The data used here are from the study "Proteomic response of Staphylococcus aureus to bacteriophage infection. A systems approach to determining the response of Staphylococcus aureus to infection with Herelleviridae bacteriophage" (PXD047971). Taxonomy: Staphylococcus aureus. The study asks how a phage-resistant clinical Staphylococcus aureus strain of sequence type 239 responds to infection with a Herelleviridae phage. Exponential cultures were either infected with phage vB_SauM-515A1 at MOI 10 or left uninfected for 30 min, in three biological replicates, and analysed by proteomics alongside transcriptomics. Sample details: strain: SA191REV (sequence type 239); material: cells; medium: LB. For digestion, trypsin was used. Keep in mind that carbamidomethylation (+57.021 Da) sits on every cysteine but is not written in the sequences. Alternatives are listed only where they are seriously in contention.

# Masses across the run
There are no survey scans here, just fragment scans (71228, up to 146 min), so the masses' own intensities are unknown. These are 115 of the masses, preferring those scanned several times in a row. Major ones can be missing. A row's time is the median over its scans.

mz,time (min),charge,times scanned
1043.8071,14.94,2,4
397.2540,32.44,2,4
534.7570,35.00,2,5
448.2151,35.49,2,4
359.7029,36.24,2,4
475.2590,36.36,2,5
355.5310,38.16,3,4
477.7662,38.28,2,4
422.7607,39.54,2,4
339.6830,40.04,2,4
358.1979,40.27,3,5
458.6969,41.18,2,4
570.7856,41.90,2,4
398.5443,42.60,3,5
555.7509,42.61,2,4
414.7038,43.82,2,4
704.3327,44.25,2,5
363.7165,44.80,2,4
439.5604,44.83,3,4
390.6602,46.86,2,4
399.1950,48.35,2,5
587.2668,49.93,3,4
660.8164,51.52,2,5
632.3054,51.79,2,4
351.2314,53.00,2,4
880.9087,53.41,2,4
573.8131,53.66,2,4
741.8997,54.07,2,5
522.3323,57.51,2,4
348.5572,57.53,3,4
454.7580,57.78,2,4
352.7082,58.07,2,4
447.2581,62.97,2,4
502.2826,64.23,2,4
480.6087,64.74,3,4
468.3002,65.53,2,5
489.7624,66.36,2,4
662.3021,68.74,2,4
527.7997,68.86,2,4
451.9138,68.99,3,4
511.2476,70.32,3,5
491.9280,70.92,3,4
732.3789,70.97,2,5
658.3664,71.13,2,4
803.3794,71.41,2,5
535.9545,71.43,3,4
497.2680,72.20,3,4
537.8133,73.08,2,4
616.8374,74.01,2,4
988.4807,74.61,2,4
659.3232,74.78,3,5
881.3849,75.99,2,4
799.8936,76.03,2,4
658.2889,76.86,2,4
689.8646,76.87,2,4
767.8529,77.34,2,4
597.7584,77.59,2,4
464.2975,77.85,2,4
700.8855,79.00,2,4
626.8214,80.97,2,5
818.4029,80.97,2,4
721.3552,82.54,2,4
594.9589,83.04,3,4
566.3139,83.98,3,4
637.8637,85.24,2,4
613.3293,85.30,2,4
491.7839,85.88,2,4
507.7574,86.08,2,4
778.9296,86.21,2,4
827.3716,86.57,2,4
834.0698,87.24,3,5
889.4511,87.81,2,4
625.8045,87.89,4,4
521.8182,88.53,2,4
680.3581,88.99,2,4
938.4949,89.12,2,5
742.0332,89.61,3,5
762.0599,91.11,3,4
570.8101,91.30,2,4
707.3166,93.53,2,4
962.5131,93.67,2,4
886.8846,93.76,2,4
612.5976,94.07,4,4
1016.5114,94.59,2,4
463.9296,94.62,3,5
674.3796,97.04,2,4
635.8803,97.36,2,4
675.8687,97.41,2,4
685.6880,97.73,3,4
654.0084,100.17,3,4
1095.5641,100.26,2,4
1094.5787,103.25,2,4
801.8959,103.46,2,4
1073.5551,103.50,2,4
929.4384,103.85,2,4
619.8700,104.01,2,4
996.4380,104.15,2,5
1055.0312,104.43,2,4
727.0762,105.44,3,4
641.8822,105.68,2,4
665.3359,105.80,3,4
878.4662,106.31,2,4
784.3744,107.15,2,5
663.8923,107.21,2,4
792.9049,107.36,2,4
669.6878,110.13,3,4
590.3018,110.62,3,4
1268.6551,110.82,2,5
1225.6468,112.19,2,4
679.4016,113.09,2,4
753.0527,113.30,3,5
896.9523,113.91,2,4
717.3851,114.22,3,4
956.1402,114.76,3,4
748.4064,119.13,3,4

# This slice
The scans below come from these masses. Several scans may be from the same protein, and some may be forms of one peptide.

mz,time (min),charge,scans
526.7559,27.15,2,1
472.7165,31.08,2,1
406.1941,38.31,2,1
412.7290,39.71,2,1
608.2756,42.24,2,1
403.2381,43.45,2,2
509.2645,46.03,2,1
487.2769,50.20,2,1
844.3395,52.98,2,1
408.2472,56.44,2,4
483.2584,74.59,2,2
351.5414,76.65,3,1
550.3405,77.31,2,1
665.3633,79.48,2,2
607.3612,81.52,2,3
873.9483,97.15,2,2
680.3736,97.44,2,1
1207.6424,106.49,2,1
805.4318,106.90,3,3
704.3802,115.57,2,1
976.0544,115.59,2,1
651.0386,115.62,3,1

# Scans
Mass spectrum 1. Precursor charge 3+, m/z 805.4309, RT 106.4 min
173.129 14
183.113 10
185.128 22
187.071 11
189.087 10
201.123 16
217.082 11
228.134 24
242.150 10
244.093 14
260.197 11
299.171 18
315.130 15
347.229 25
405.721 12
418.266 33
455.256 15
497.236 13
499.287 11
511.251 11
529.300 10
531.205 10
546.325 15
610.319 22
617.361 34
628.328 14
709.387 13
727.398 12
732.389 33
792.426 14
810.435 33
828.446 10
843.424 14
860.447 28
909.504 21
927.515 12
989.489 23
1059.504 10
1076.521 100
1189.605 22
First choice: LAGEGTVVTVLNAISEQDAQASIK (99%)
From: Universal stress protein (G0Y27_03615, A0A6G4Q1C0)
Peak labels:
y2: 260.197
y3: 347.229
y4: 418.266
y5: 546.325
y6: 617.361
y7: 732.389
y8: 860.447
y9: 989.489
y10: 1076.521
y11: 1189.605
b2: 185.128
b3: 242.150
b7: 628.328
b8: 727.398
b9: 828.446
b10: 927.515
y4-NH3²⁺: 201.123
y5-NH3: 529.300
y8-NH3: 843.424
y10-NH3: 1059.504
b6-H2O: 511.251
b7-H2O: 610.319
b8-H2O: 709.387
b9-H2O: 810.435
b10-H2O: 909.504
GE internal: 187.071
SE-CO internal: 189.087
SE internal: 217.082
LN internal: 228.134
QD internal: 244.093
LNA internal: 299.171
QDA internal: 315.130

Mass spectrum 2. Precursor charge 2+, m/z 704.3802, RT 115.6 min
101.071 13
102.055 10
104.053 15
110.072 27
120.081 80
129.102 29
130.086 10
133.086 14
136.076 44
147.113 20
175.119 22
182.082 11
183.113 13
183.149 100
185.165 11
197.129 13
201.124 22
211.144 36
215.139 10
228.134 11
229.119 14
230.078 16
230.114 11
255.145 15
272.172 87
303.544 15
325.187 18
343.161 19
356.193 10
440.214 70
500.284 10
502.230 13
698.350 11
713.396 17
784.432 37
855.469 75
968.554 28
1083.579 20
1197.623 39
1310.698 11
First choice: PLNDIAANVVEPR (99%)
From: 2-amino-4-hydroxy-6-hydroxymethyldihydropteridine diphosphokinase (folK, A0AAN1ZRY0)
Peak labels:
y1: 175.119
y2: 272.172
y4: 500.284
y6: 713.396
y7: 784.432
y8: 855.469
y9: 968.554
y10: 1083.579
y11: 1197.623
y12: 1310.698
b2: 211.144
b3: 325.187
b4: 440.214
y2-NH3: 255.145
a2: 183.149
DI-CO internal: 201.124
LN internal: 228.134
DI internal: 229.119
ND internal: 230.078
LND internal: 343.161
AANV internal: 356.193
imm(E): 102.055

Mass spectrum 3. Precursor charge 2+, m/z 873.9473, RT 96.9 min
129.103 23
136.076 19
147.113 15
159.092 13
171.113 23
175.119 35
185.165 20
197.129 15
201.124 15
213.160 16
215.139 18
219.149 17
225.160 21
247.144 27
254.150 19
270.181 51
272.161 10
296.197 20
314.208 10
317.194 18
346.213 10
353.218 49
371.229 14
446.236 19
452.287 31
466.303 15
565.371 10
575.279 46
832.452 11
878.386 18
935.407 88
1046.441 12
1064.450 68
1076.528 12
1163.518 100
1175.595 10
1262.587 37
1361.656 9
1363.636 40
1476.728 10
First choice: unassigned
Several fragments fit a peptide of similar m/z: IGVLTVVEGSTDEEAAR, 2+, precursor 873.45. Ions: b2 171.113, y1 175.119, b3 270.181, y3 317.194, y4 446.236, y5 575.279, y8 878.386, y9 935.407, y10 1064.450, y11 1163.518, y12 1262.587, y13 1363.636

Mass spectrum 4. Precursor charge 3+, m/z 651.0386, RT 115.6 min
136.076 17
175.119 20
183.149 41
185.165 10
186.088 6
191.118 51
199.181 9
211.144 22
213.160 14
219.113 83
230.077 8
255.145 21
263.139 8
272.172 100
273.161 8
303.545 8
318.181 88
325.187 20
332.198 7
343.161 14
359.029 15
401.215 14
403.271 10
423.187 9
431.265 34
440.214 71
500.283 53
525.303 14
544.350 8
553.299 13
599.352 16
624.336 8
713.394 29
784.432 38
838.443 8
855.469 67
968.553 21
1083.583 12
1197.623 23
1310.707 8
Relative to scan 2, the neutral mass is about 543.35 Da heavier. The peaks in common include scan 2's y4, y6, y7, y8, y9, y10, y11 and y12.
First choice: AFVLIPLNDIAANVVEPR (99%)
From: 2-amino-4-hydroxy-6-hydroxymethyldihydropteridine diphosphokinase (folK, A0AAN1ZRY0)
Peak labels:
y1: 175.119
y2: 272.172
y3: 401.215
y4: 500.283
y5: 599.352
y6: 713.394
y7: 784.432
y8: 855.469
y9: 968.553
y10: 1083.583
y11: 1197.623
y12: 1310.707
b2: 219.113
b3: 318.181
b4: 431.265
b5: 544.350
y2-NH3: 255.145
y8-NH3: 838.443
a2: 191.118
a4: 403.271
IP-CO internal: 183.149
VL-CO internal: 185.165
AN internal: 186.088
IP internal: 211.144
VL internal: 213.160
ND internal: 230.077
PLN internal: 325.187
LND internal: 343.161
PLND internal: 440.214
PLNDI internal: 553.299
PLNDIA internal: 624.336

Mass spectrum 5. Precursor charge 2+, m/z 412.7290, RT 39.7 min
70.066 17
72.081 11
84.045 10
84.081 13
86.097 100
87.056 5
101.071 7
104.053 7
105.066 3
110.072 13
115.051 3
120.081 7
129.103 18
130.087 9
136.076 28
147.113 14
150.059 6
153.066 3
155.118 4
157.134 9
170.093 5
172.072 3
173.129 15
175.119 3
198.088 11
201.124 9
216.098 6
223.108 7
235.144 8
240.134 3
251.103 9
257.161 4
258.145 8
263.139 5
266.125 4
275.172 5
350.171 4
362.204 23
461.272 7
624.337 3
First choice: LSYVSQK (99%)
From: Zinc ABC transporter ATP-binding protein (QU38_09150, A0AA40JMD5)
Peak labels:
y1: 147.113
y2: 275.172
y3: 362.204
y4: 461.272
y5: 624.337
b2: 201.124
y1-H2O: 129.103
y1-NH3: 130.087
y2-H2O: 257.161
y2-NH3: 258.145
a2: 173.129
SQ-H2O internal: 198.088
SQ internal: 216.098
SY-CO internal: 223.108
YV-CO internal: 235.144
SY internal: 251.103
YV internal: 263.139
SYV internal: 350.171
imm(V): 72.081
imm(Q-NH3): 84.045
imm(K-NH3): 84.081
imm(L/I): 86.097
imm(Q): 101.071
imm(Y): 136.076

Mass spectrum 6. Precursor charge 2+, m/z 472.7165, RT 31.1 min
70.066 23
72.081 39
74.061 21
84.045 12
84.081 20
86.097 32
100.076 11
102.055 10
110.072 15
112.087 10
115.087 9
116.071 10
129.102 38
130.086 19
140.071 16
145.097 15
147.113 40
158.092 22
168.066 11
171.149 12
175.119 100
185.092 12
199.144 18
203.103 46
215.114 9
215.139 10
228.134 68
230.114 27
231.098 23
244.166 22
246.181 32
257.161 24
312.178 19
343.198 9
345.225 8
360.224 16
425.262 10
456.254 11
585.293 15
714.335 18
First choice: TEECLHR (99%)
From: 2-amino-4-hydroxy-6-hydroxymethyldihydropteridine diphosphokinase (folK, A0AAN1ZRY0)
Peak labels:
y1: 175.119
y2: 312.178
y3: 425.262
y4: 585.293
y5: 714.335
b2: 231.098
y1-NH3: 158.092
a1: 74.061
a2: 203.103
imm(E-H2O): 84.045
imm(L/I): 86.097
imm(E): 102.055
imm(H): 110.072
imm(R-NH3): 112.087

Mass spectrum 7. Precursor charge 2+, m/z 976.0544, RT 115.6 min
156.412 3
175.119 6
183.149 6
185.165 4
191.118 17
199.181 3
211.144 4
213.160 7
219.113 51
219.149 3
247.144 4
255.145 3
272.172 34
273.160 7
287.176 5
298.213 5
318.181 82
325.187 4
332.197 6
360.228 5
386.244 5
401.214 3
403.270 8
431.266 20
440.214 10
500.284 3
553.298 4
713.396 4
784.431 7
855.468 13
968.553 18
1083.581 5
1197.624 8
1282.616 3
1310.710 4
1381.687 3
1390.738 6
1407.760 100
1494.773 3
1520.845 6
The same neutral mass as scan 4, at another charge and at about the same time. Recurring here: that scan's y4, y6, y7, y8, y9, y10, y11 and y12.
First choice: AFVLIPLNDIAANVVEPR (99%)
From: 2-amino-4-hydroxy-6-hydroxymethyldihydropteridine diphosphokinase (folK, A0AAN1ZRY0)
Peak labels:
y1: 175.119
y2: 272.172
y3: 401.214
y4: 500.284
y6: 713.396
y7: 784.431
y8: 855.468
y9: 968.553
y10: 1083.581
y11: 1197.624
y12: 1310.710
y13: 1407.760
y14: 1520.845
b2: 219.113
b3: 318.181
b4: 431.266
y2-NH3: 255.145
y13-NH3: 1390.738
a2: 191.118
a4: 403.270
IP-CO internal: 183.149
VL-CO internal: 185.165
IP internal: 211.144
VL internal: 213.160
FV-CO internal: 219.149
FV internal: 247.144
PLN internal: 325.187
FVL internal: 360.228
PLND internal: 440.214
PLNDI internal: 553.298

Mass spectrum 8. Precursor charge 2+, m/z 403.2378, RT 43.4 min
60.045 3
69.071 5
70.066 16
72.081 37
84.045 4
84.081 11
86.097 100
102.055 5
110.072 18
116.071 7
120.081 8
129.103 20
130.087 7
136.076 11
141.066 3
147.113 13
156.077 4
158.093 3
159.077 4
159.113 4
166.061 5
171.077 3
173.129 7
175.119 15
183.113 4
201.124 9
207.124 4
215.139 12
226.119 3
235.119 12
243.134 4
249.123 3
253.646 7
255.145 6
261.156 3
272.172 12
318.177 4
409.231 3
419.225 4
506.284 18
First choice: LSVPHPR (98%)
From: 2-amino-4-hydroxy-6-hydroxymethyldihydropteridine diphosphokinase (folK, A0AAN1ZRY0)
Peak labels:
y1: 175.119
y2: 272.172
y3: 409.231
y4: 506.284
y4²⁺: 253.646
b2: 201.124
y1-NH3: 158.093
y2-NH3: 255.145
b2-H2O: 183.113
a2: 173.129
PH-CO internal: 207.124
PH internal: 235.119
imm(S): 60.045
imm(P): 70.066
imm(V): 72.081
imm(L/I): 86.097
imm(H): 110.072

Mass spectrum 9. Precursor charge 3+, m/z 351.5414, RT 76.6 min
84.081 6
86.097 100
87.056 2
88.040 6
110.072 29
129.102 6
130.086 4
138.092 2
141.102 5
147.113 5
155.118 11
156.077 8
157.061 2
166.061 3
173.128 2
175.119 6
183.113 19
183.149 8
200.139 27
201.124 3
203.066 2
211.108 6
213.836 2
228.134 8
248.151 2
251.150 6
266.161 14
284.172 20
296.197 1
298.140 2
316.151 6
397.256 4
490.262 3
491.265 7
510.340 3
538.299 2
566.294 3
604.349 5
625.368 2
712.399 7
First choice: LNISDLIHK (99%)
From: Zinc ABC transporter ATP-binding protein (QU38_09150, A0AA40JMD5)
Peak labels:
y1: 147.113
y2: 284.172
y3: 397.256
y4: 510.340
y5: 625.368
y6: 712.399
b2: 228.134
y1-H2O: 129.102
y1-NH3: 130.086
y2-H2O: 266.161
b2-NH3: 211.108
a2: 200.139
IS-CO internal: 173.128
IS-H2O internal: 183.113
IS internal: 201.124
SD internal: 203.066
IH internal: 251.150
ISD-H2O internal: 298.140
ISD internal: 316.151
imm(K-NH3): 84.081
imm(L/I): 86.097
imm(N): 87.056
imm(D): 88.040
imm(H): 110.072

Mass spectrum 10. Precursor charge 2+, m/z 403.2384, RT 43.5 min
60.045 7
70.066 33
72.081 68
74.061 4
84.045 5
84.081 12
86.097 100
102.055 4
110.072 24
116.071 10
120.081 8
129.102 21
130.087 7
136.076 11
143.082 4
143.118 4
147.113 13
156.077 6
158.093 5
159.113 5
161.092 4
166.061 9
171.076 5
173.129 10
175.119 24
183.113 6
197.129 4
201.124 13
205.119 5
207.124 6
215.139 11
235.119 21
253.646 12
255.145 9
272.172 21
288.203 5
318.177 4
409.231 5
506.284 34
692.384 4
Same precursor as scan 8 and at about the same time. The peaks in common include scan 8's b2, y1, y2, y3, y4 and y4²⁺.
First choice: LSVPHPR (99%)
From: 2-amino-4-hydroxy-6-hydroxymethyldihydropteridine diphosphokinase (folK, A0AAN1ZRY0)
Peak labels:
y1: 175.119
y2: 272.172
y3: 409.231
y4: 506.284
y4²⁺: 253.646
y6: 692.384
b2: 201.124
y1-NH3: 158.093
y2-NH3: 255.145
b2-H2O: 183.113
a2: 173.129
VP internal: 197.129
PH-CO internal: 207.124
PH internal: 235.119
imm(S): 60.045
imm(P): 70.066
imm(V): 72.081
imm(L/I): 86.097
imm(H): 110.072

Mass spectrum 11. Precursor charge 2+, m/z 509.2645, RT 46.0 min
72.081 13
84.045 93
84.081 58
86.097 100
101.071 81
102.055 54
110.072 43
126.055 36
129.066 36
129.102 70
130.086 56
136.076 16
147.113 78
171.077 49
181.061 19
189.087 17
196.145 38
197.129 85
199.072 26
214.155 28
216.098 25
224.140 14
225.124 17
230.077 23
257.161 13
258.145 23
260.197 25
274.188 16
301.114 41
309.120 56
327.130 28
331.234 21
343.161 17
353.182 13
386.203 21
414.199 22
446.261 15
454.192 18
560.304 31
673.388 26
First choice: ESQLNDAIK (99%)
From: 2-amino-4-hydroxy-6-hydroxymethyldihydropteridine diphosphokinase (folK, A0AAN1ZRY0)
Peak labels:
y1: 147.113
y2: 260.197
y3: 331.234
y4: 446.261
y5: 560.304
y6: 673.388
y1-H2O: 129.102
y1-NH3: 130.086
b2-H2O: 199.072
b3-H2O: 327.130
a1: 102.055
a2: 189.087
NDA internal: 301.114
LND internal: 343.161
LNDA internal: 414.199
imm(E-H2O): 84.045
imm(K-NH3): 84.081
imm(L/I): 86.097
imm(Q): 101.071

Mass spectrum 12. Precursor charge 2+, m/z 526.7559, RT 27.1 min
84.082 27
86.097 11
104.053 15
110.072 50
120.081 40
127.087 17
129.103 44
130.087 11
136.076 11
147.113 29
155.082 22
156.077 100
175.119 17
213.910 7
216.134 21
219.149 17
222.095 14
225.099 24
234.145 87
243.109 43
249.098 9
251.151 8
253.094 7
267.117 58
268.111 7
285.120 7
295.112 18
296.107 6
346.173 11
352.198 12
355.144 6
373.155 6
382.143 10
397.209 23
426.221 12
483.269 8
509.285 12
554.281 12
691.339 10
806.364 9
First choice: FVDHQHNR (99%)
From: Zinc ABC transporter ATP-binding protein (QU38_09150, A0AA40JMD5)
Peak labels:
y1: 175.119
y3: 426.221
y4: 554.281
y5: 691.339
y5²⁺: 346.173
y6: 806.364
a2: 219.149
imm(H): 110.072
imm(F): 120.081

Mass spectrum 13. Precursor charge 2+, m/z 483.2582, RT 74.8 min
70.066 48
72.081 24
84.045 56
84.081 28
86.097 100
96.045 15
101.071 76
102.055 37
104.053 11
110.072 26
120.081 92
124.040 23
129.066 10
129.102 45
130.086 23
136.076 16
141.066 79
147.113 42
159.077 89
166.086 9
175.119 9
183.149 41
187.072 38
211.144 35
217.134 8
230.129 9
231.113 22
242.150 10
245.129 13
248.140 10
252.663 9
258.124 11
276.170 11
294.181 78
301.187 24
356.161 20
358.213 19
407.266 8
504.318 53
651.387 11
First choice: GEQFPIFK (99%)
From: thioredoxin-dependent peroxiredoxin (GZ130_09700, A0ABD6JPQ0)
Peak labels:
y1: 147.113
y2: 294.181
y3: 407.266
y4: 504.318
y4²⁺: 252.663
y5: 651.387
b2: 187.072
y1-H2O: 129.102
y1-NH3: 130.086
y2-H2O: 276.170
a2: 159.077
PI-CO internal: 183.149
PI internal: 211.144
FP-CO internal: 217.134
FP internal: 245.129
FPI internal: 358.213
imm(P): 70.066
imm(E-H2O): 84.045
imm(K-NH3): 84.081
imm(L/I): 86.097
imm(Q): 101.071
imm(E): 102.055
imm(F): 120.081

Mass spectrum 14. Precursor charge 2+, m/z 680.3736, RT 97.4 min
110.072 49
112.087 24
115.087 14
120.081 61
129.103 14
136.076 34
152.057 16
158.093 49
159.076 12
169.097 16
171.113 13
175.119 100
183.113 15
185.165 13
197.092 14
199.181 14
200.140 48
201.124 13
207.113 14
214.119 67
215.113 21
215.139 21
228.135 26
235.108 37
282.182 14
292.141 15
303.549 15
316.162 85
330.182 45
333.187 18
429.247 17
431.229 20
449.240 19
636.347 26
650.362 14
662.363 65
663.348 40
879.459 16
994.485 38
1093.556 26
First choice: no peptide assigned

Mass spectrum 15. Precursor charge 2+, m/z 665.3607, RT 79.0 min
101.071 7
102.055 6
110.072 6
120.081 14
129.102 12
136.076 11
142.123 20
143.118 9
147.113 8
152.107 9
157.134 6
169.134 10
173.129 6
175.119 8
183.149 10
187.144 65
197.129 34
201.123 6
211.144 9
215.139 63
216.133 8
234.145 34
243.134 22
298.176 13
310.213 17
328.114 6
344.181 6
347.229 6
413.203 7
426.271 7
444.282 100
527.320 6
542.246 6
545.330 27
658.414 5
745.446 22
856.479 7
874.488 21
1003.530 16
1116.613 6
First choice: GEFLAIVGPNGAGK (45%); another sequence or form (55%)
From: Zinc ABC transporter ATP-binding protein (QU38_09150, A0AA40JMD5), if the peptide is right
Peak labels:
y1: 147.113
y1-H2O: 129.102
imm(E): 102.055
imm(F): 120.081

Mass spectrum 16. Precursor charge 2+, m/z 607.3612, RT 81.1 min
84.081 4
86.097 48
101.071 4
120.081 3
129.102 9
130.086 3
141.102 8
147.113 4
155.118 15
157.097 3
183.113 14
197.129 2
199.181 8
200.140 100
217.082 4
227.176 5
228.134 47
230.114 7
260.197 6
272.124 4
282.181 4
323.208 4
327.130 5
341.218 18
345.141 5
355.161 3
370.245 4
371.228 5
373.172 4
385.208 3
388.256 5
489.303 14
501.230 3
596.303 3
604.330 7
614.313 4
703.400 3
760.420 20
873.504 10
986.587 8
First choice: NILLGVDTQLK (99%)
From: Universal stress protein (G0Y27_03615, A0A6G4Q1C0)
Peak labels:
y1: 147.113
y2: 260.197
y3: 388.256
y4: 489.303
y5: 604.330
y6: 703.400
y7: 760.420
y8: 873.504
y9: 986.587
b2: 228.134
b3: 341.218
y1-H2O: 129.102
y1-NH3: 130.086
y3-H2O: 370.245
y3-NH3: 371.228
b3-H2O: 323.208
a2: 200.140
GV internal: 157.097
IL-CO internal: 199.181
DT internal: 217.082
IL internal: 227.176
TQ internal: 230.114
GVD internal: 272.124
DTQ-H2O internal: 327.130
DTQ internal: 345.141
GVDT internal: 373.172
LGVD internal: 385.208
imm(K-NH3): 84.081
imm(L/I): 86.097
imm(Q): 101.071

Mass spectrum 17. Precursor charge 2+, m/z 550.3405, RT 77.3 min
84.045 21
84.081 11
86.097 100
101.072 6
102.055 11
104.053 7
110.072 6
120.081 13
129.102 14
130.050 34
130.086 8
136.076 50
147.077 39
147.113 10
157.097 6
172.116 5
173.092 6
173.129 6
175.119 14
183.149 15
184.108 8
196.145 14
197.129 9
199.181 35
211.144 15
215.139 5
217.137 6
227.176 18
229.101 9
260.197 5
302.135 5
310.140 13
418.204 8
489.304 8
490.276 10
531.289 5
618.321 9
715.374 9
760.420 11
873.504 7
Against scan 16, this peptide measures about 114.04 Da lighter. Recurring here: scan 16's y1, y2, y4, y7 and y8. Shifted by that mass: scan 16's b3 to 227.176 (b2 here).
First choice: ILLGVDTQLK (85%); another sequence or form (15%)
From: Universal stress protein (G0Y27_03615, A0A6G4Q1C0)
Peak labels:
y1: 147.113
y2: 260.197
y4: 489.304
y7: 760.420
y8: 873.504
b2: 227.176
y1-H2O: 129.102
y1-NH3: 130.086
a2: 199.181
imm(Q-NH3): 84.045
imm(K-NH3): 84.081
imm(L/I): 86.097
imm(Q): 101.072

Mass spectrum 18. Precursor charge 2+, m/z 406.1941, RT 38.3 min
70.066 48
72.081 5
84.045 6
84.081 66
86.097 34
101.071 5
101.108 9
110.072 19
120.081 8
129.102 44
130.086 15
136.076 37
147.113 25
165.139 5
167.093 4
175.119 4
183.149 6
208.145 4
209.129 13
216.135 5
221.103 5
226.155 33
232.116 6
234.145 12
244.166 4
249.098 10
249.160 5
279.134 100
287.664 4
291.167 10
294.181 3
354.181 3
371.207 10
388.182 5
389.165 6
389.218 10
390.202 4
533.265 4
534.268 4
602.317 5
First choice: unassigned

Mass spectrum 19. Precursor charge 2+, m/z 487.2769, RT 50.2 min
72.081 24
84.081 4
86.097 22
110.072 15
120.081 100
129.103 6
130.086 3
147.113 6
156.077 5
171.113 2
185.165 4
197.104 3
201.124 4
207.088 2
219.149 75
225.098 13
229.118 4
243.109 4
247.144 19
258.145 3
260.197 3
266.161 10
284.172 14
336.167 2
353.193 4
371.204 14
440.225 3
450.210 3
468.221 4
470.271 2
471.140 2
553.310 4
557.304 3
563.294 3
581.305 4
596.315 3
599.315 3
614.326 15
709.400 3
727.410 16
First choice: FVLGSVSHK (99%)
From: Universal stress protein (G0Y27_03615, A0A6G4Q1C0)
Peak labels:
y1: 147.113
y2: 284.172
y3: 371.204
y4: 470.271
y5: 557.304
y6: 614.326
y7: 727.410
b2: 247.144
y1-H2O: 129.103
y1-NH3: 130.086
y2-H2O: 266.161
y3-H2O: 353.193
y6-H2O: 596.315
y7-H2O: 709.400
a2: 219.149
LG internal: 171.113
SH-CO internal: 197.104
SH-H2O internal: 207.088
SH internal: 225.098
LGS internal: 258.145
imm(V): 72.081
imm(K-NH3): 84.081
imm(L/I): 86.097
imm(H): 110.072
imm(F): 120.081

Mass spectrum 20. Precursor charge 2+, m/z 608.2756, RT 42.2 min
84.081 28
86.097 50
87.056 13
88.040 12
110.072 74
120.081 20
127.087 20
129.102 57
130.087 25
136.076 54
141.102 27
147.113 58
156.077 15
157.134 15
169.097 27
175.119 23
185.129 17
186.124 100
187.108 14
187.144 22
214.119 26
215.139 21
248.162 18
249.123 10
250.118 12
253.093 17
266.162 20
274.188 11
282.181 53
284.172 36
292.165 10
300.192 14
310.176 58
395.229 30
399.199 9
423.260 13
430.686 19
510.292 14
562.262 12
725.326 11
First choice: NVNYYYDHK (99%)
From: Zinc ABC transporter ATP-binding protein (QU38_09150, A0AA40JMD5)
Peak labels:
y1: 147.113
y2: 284.172
y3: 399.199
y4: 562.262
y5: 725.326
b2: 214.119
y1-H2O: 129.102
y1-NH3: 130.087
y2-H2O: 266.162
a1: 87.056
a2: 186.124
imm(K-NH3): 84.081
imm(D): 88.040
imm(H): 110.072
imm(Y): 136.076

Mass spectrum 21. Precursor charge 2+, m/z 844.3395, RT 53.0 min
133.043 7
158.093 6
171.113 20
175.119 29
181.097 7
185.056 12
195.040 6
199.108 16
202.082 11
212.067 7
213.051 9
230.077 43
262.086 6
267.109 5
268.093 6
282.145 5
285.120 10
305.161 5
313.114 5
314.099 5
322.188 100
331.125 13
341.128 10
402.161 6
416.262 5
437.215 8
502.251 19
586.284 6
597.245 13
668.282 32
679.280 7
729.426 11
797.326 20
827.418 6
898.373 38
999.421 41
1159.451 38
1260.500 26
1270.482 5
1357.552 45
First choice: DNTPTCTTEACDFR (99%)
From: thioredoxin-dependent peroxiredoxin (GZ130_09700, A0ABD6JPQ0)
Peak labels:
y1: 175.119
y2: 322.188
y3: 437.215
y4: 597.245
y5: 668.282
y6: 797.326
y7: 898.373
y8: 999.421
y9: 1159.451
y10: 1260.500
y11: 1357.552
y11²⁺: 679.280
b2: 230.077
b3: 331.125
y1-NH3: 158.093
y2-NH3: 305.161
b2-H2O: 212.067
b2-NH3: 213.051
b3-H2O: 313.114
b3-NH3: 314.099
a2: 202.082
TP-CO internal: 171.113
TP-H2O internal: 181.097
TP internal: 199.108
TC internal: 262.086
imm(C(cam)): 133.043

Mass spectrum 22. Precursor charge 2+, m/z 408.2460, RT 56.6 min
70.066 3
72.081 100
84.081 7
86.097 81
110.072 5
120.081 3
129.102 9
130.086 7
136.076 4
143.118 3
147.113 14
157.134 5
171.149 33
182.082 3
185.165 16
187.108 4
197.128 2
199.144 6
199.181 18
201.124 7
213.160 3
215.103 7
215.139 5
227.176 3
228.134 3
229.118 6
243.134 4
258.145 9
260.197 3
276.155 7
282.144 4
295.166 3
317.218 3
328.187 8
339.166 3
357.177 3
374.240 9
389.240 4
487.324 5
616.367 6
First choice: VLDVIEK (65%); another sequence or form (35%)
From: thioredoxin-dependent peroxiredoxin (GZ130_09700, A0ABD6JPQ0), if the peptide is right
Peak labels:
y1: 147.113
y2: 276.155
y3: 389.240
b2: 213.160
b3: 328.187
y1-H2O: 129.102
y1-NH3: 130.086
y2-H2O: 258.145
a2: 185.165
DV-CO internal: 187.108
LD-CO internal: 201.124
DV internal: 215.103
IE-CO internal: 215.139
LD internal: 229.118
IE internal: 243.134
imm(V): 72.081
imm(K-NH3): 84.081
imm(L/I): 86.097

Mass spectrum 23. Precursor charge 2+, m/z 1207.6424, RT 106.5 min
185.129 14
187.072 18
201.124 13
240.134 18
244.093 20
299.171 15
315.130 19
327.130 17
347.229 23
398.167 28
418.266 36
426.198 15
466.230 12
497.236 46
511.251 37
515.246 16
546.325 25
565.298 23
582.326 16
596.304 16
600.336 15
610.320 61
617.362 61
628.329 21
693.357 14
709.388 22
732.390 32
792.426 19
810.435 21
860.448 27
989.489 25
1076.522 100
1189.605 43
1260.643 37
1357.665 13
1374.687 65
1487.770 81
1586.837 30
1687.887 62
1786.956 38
Same neutral mass as scan 1, in a different charge state and at about the same time. Recurring here: scan 1's y4, y5, y6, y7, y8, y9, y10 and y11.
First choice: LAGEGTVVTVLNAISEQDAQASIK (99%)
From: Universal stress protein (G0Y27_03615, A0A6G4Q1C0)
Peak labels:
y3: 347.229
y4: 418.266
y5: 546.325
y6: 617.362
y7: 732.390
y8: 860.448
y9: 989.489
y10: 1076.522
y11: 1189.605
y12: 1260.643
y13: 1374.687
y14: 1487.770
y15: 1586.837
y16: 1687.887
y17: 1786.956
b2: 185.129
b7: 628.329
y6-NH3: 600.336
y13-NH3: 1357.665
b6-H2O: 511.251
b7-H2O: 610.320
b8-H2O: 709.388
b9-H2O: 810.435
GE internal: 187.072
TV internal: 201.124
QD internal: 244.093
LNA internal: 299.171
QDA internal: 315.130

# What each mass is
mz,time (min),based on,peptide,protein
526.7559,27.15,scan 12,FVDHQHNR,Zinc ABC transporter ATP-binding protein (A0AA40JMD5)
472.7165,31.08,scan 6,TEECLHR,folK
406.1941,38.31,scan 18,no label,-
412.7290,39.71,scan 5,LSYVSQK,Zinc ABC transporter ATP-binding protein (A0AA40JMD5)
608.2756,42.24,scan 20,NVNYYYDHK,Zinc ABC transporter ATP-binding protein (A0AA40JMD5)
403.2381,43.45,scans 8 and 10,LSVPHPR,folK
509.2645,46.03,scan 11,ESQLNDAIK,folK
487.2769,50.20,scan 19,FVLGSVSHK,Universal stress protein (A0A6G4Q1C0)
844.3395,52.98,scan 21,DNTPTCTTEACDFR,thioredoxin-dependent peroxiredoxin (A0ABD6JPQ0)
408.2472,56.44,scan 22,VLDVIEK (uncertain),"thioredoxin-dependent peroxiredoxin (A0ABD6JPQ0), if the peptide is right"
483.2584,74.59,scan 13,GEQFPIFK,thioredoxin-dependent peroxiredoxin (A0ABD6JPQ0)
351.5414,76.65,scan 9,LNISDLIHK,Zinc ABC transporter ATP-binding protein (A0AA40JMD5)
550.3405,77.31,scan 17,ILLGVDTQLK,Universal stress protein (A0A6G4Q1C0)
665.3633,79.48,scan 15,GEFLAIVGPNGAGK (only a guess),"Zinc ABC transporter ATP-binding protein (A0AA40JMD5), if the peptide is right"
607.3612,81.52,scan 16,NILLGVDTQLK,Universal stress protein (A0A6G4Q1C0)
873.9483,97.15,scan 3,no label,-
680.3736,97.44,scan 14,no label,-
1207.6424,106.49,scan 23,LAGEGTVVTVLNAISEQDAQASIK,Universal stress protein (A0A6G4Q1C0)
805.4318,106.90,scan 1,LAGEGTVVTVLNAISEQDAQASIK,Universal stress protein (A0A6G4Q1C0)
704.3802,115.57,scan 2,PLNDIAANVVEPR,folK
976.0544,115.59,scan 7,AFVLIPLNDIAANVVEPR,folK
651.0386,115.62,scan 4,AFVLIPLNDIAANVVEPR,folK

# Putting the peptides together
- Scans 1, 16, 17, 19 and 23: 4 peptides of Universal stress protein (G0Y27_03615, A0A6G4Q1C0). These scans cover residues 4-14, 25-48 and 116-124 of its 137 residues.
- Scans 2, 4, 6, 7, 8, 10 and 11: 5 peptides of 2-amino-4-hydroxy-6-hydroxymethyldihydropteridine diphosphokinase (folK, A0AAN1ZRY0). These scans cover residues 16-24, 77-83, 111-117 and 122-139 of its 158 residues.
- Scans 5, 9, 12 and 20: 4 peptides of Zinc ABC transporter ATP-binding protein (QU38_09150, A0AA40JMD5). These scans cover residues 15-23, 83-89, 134-142 and 250-257 of its 261 residues. Scan 15 may belong here too.
- Scans 13 and 21: 2 peptides of thioredoxin-dependent peroxiredoxin (GZ130_09700, A0ABD6JPQ0). These scans cover residues 5-12 and 39-52 of its 151 residues. Scan 22 may belong here too.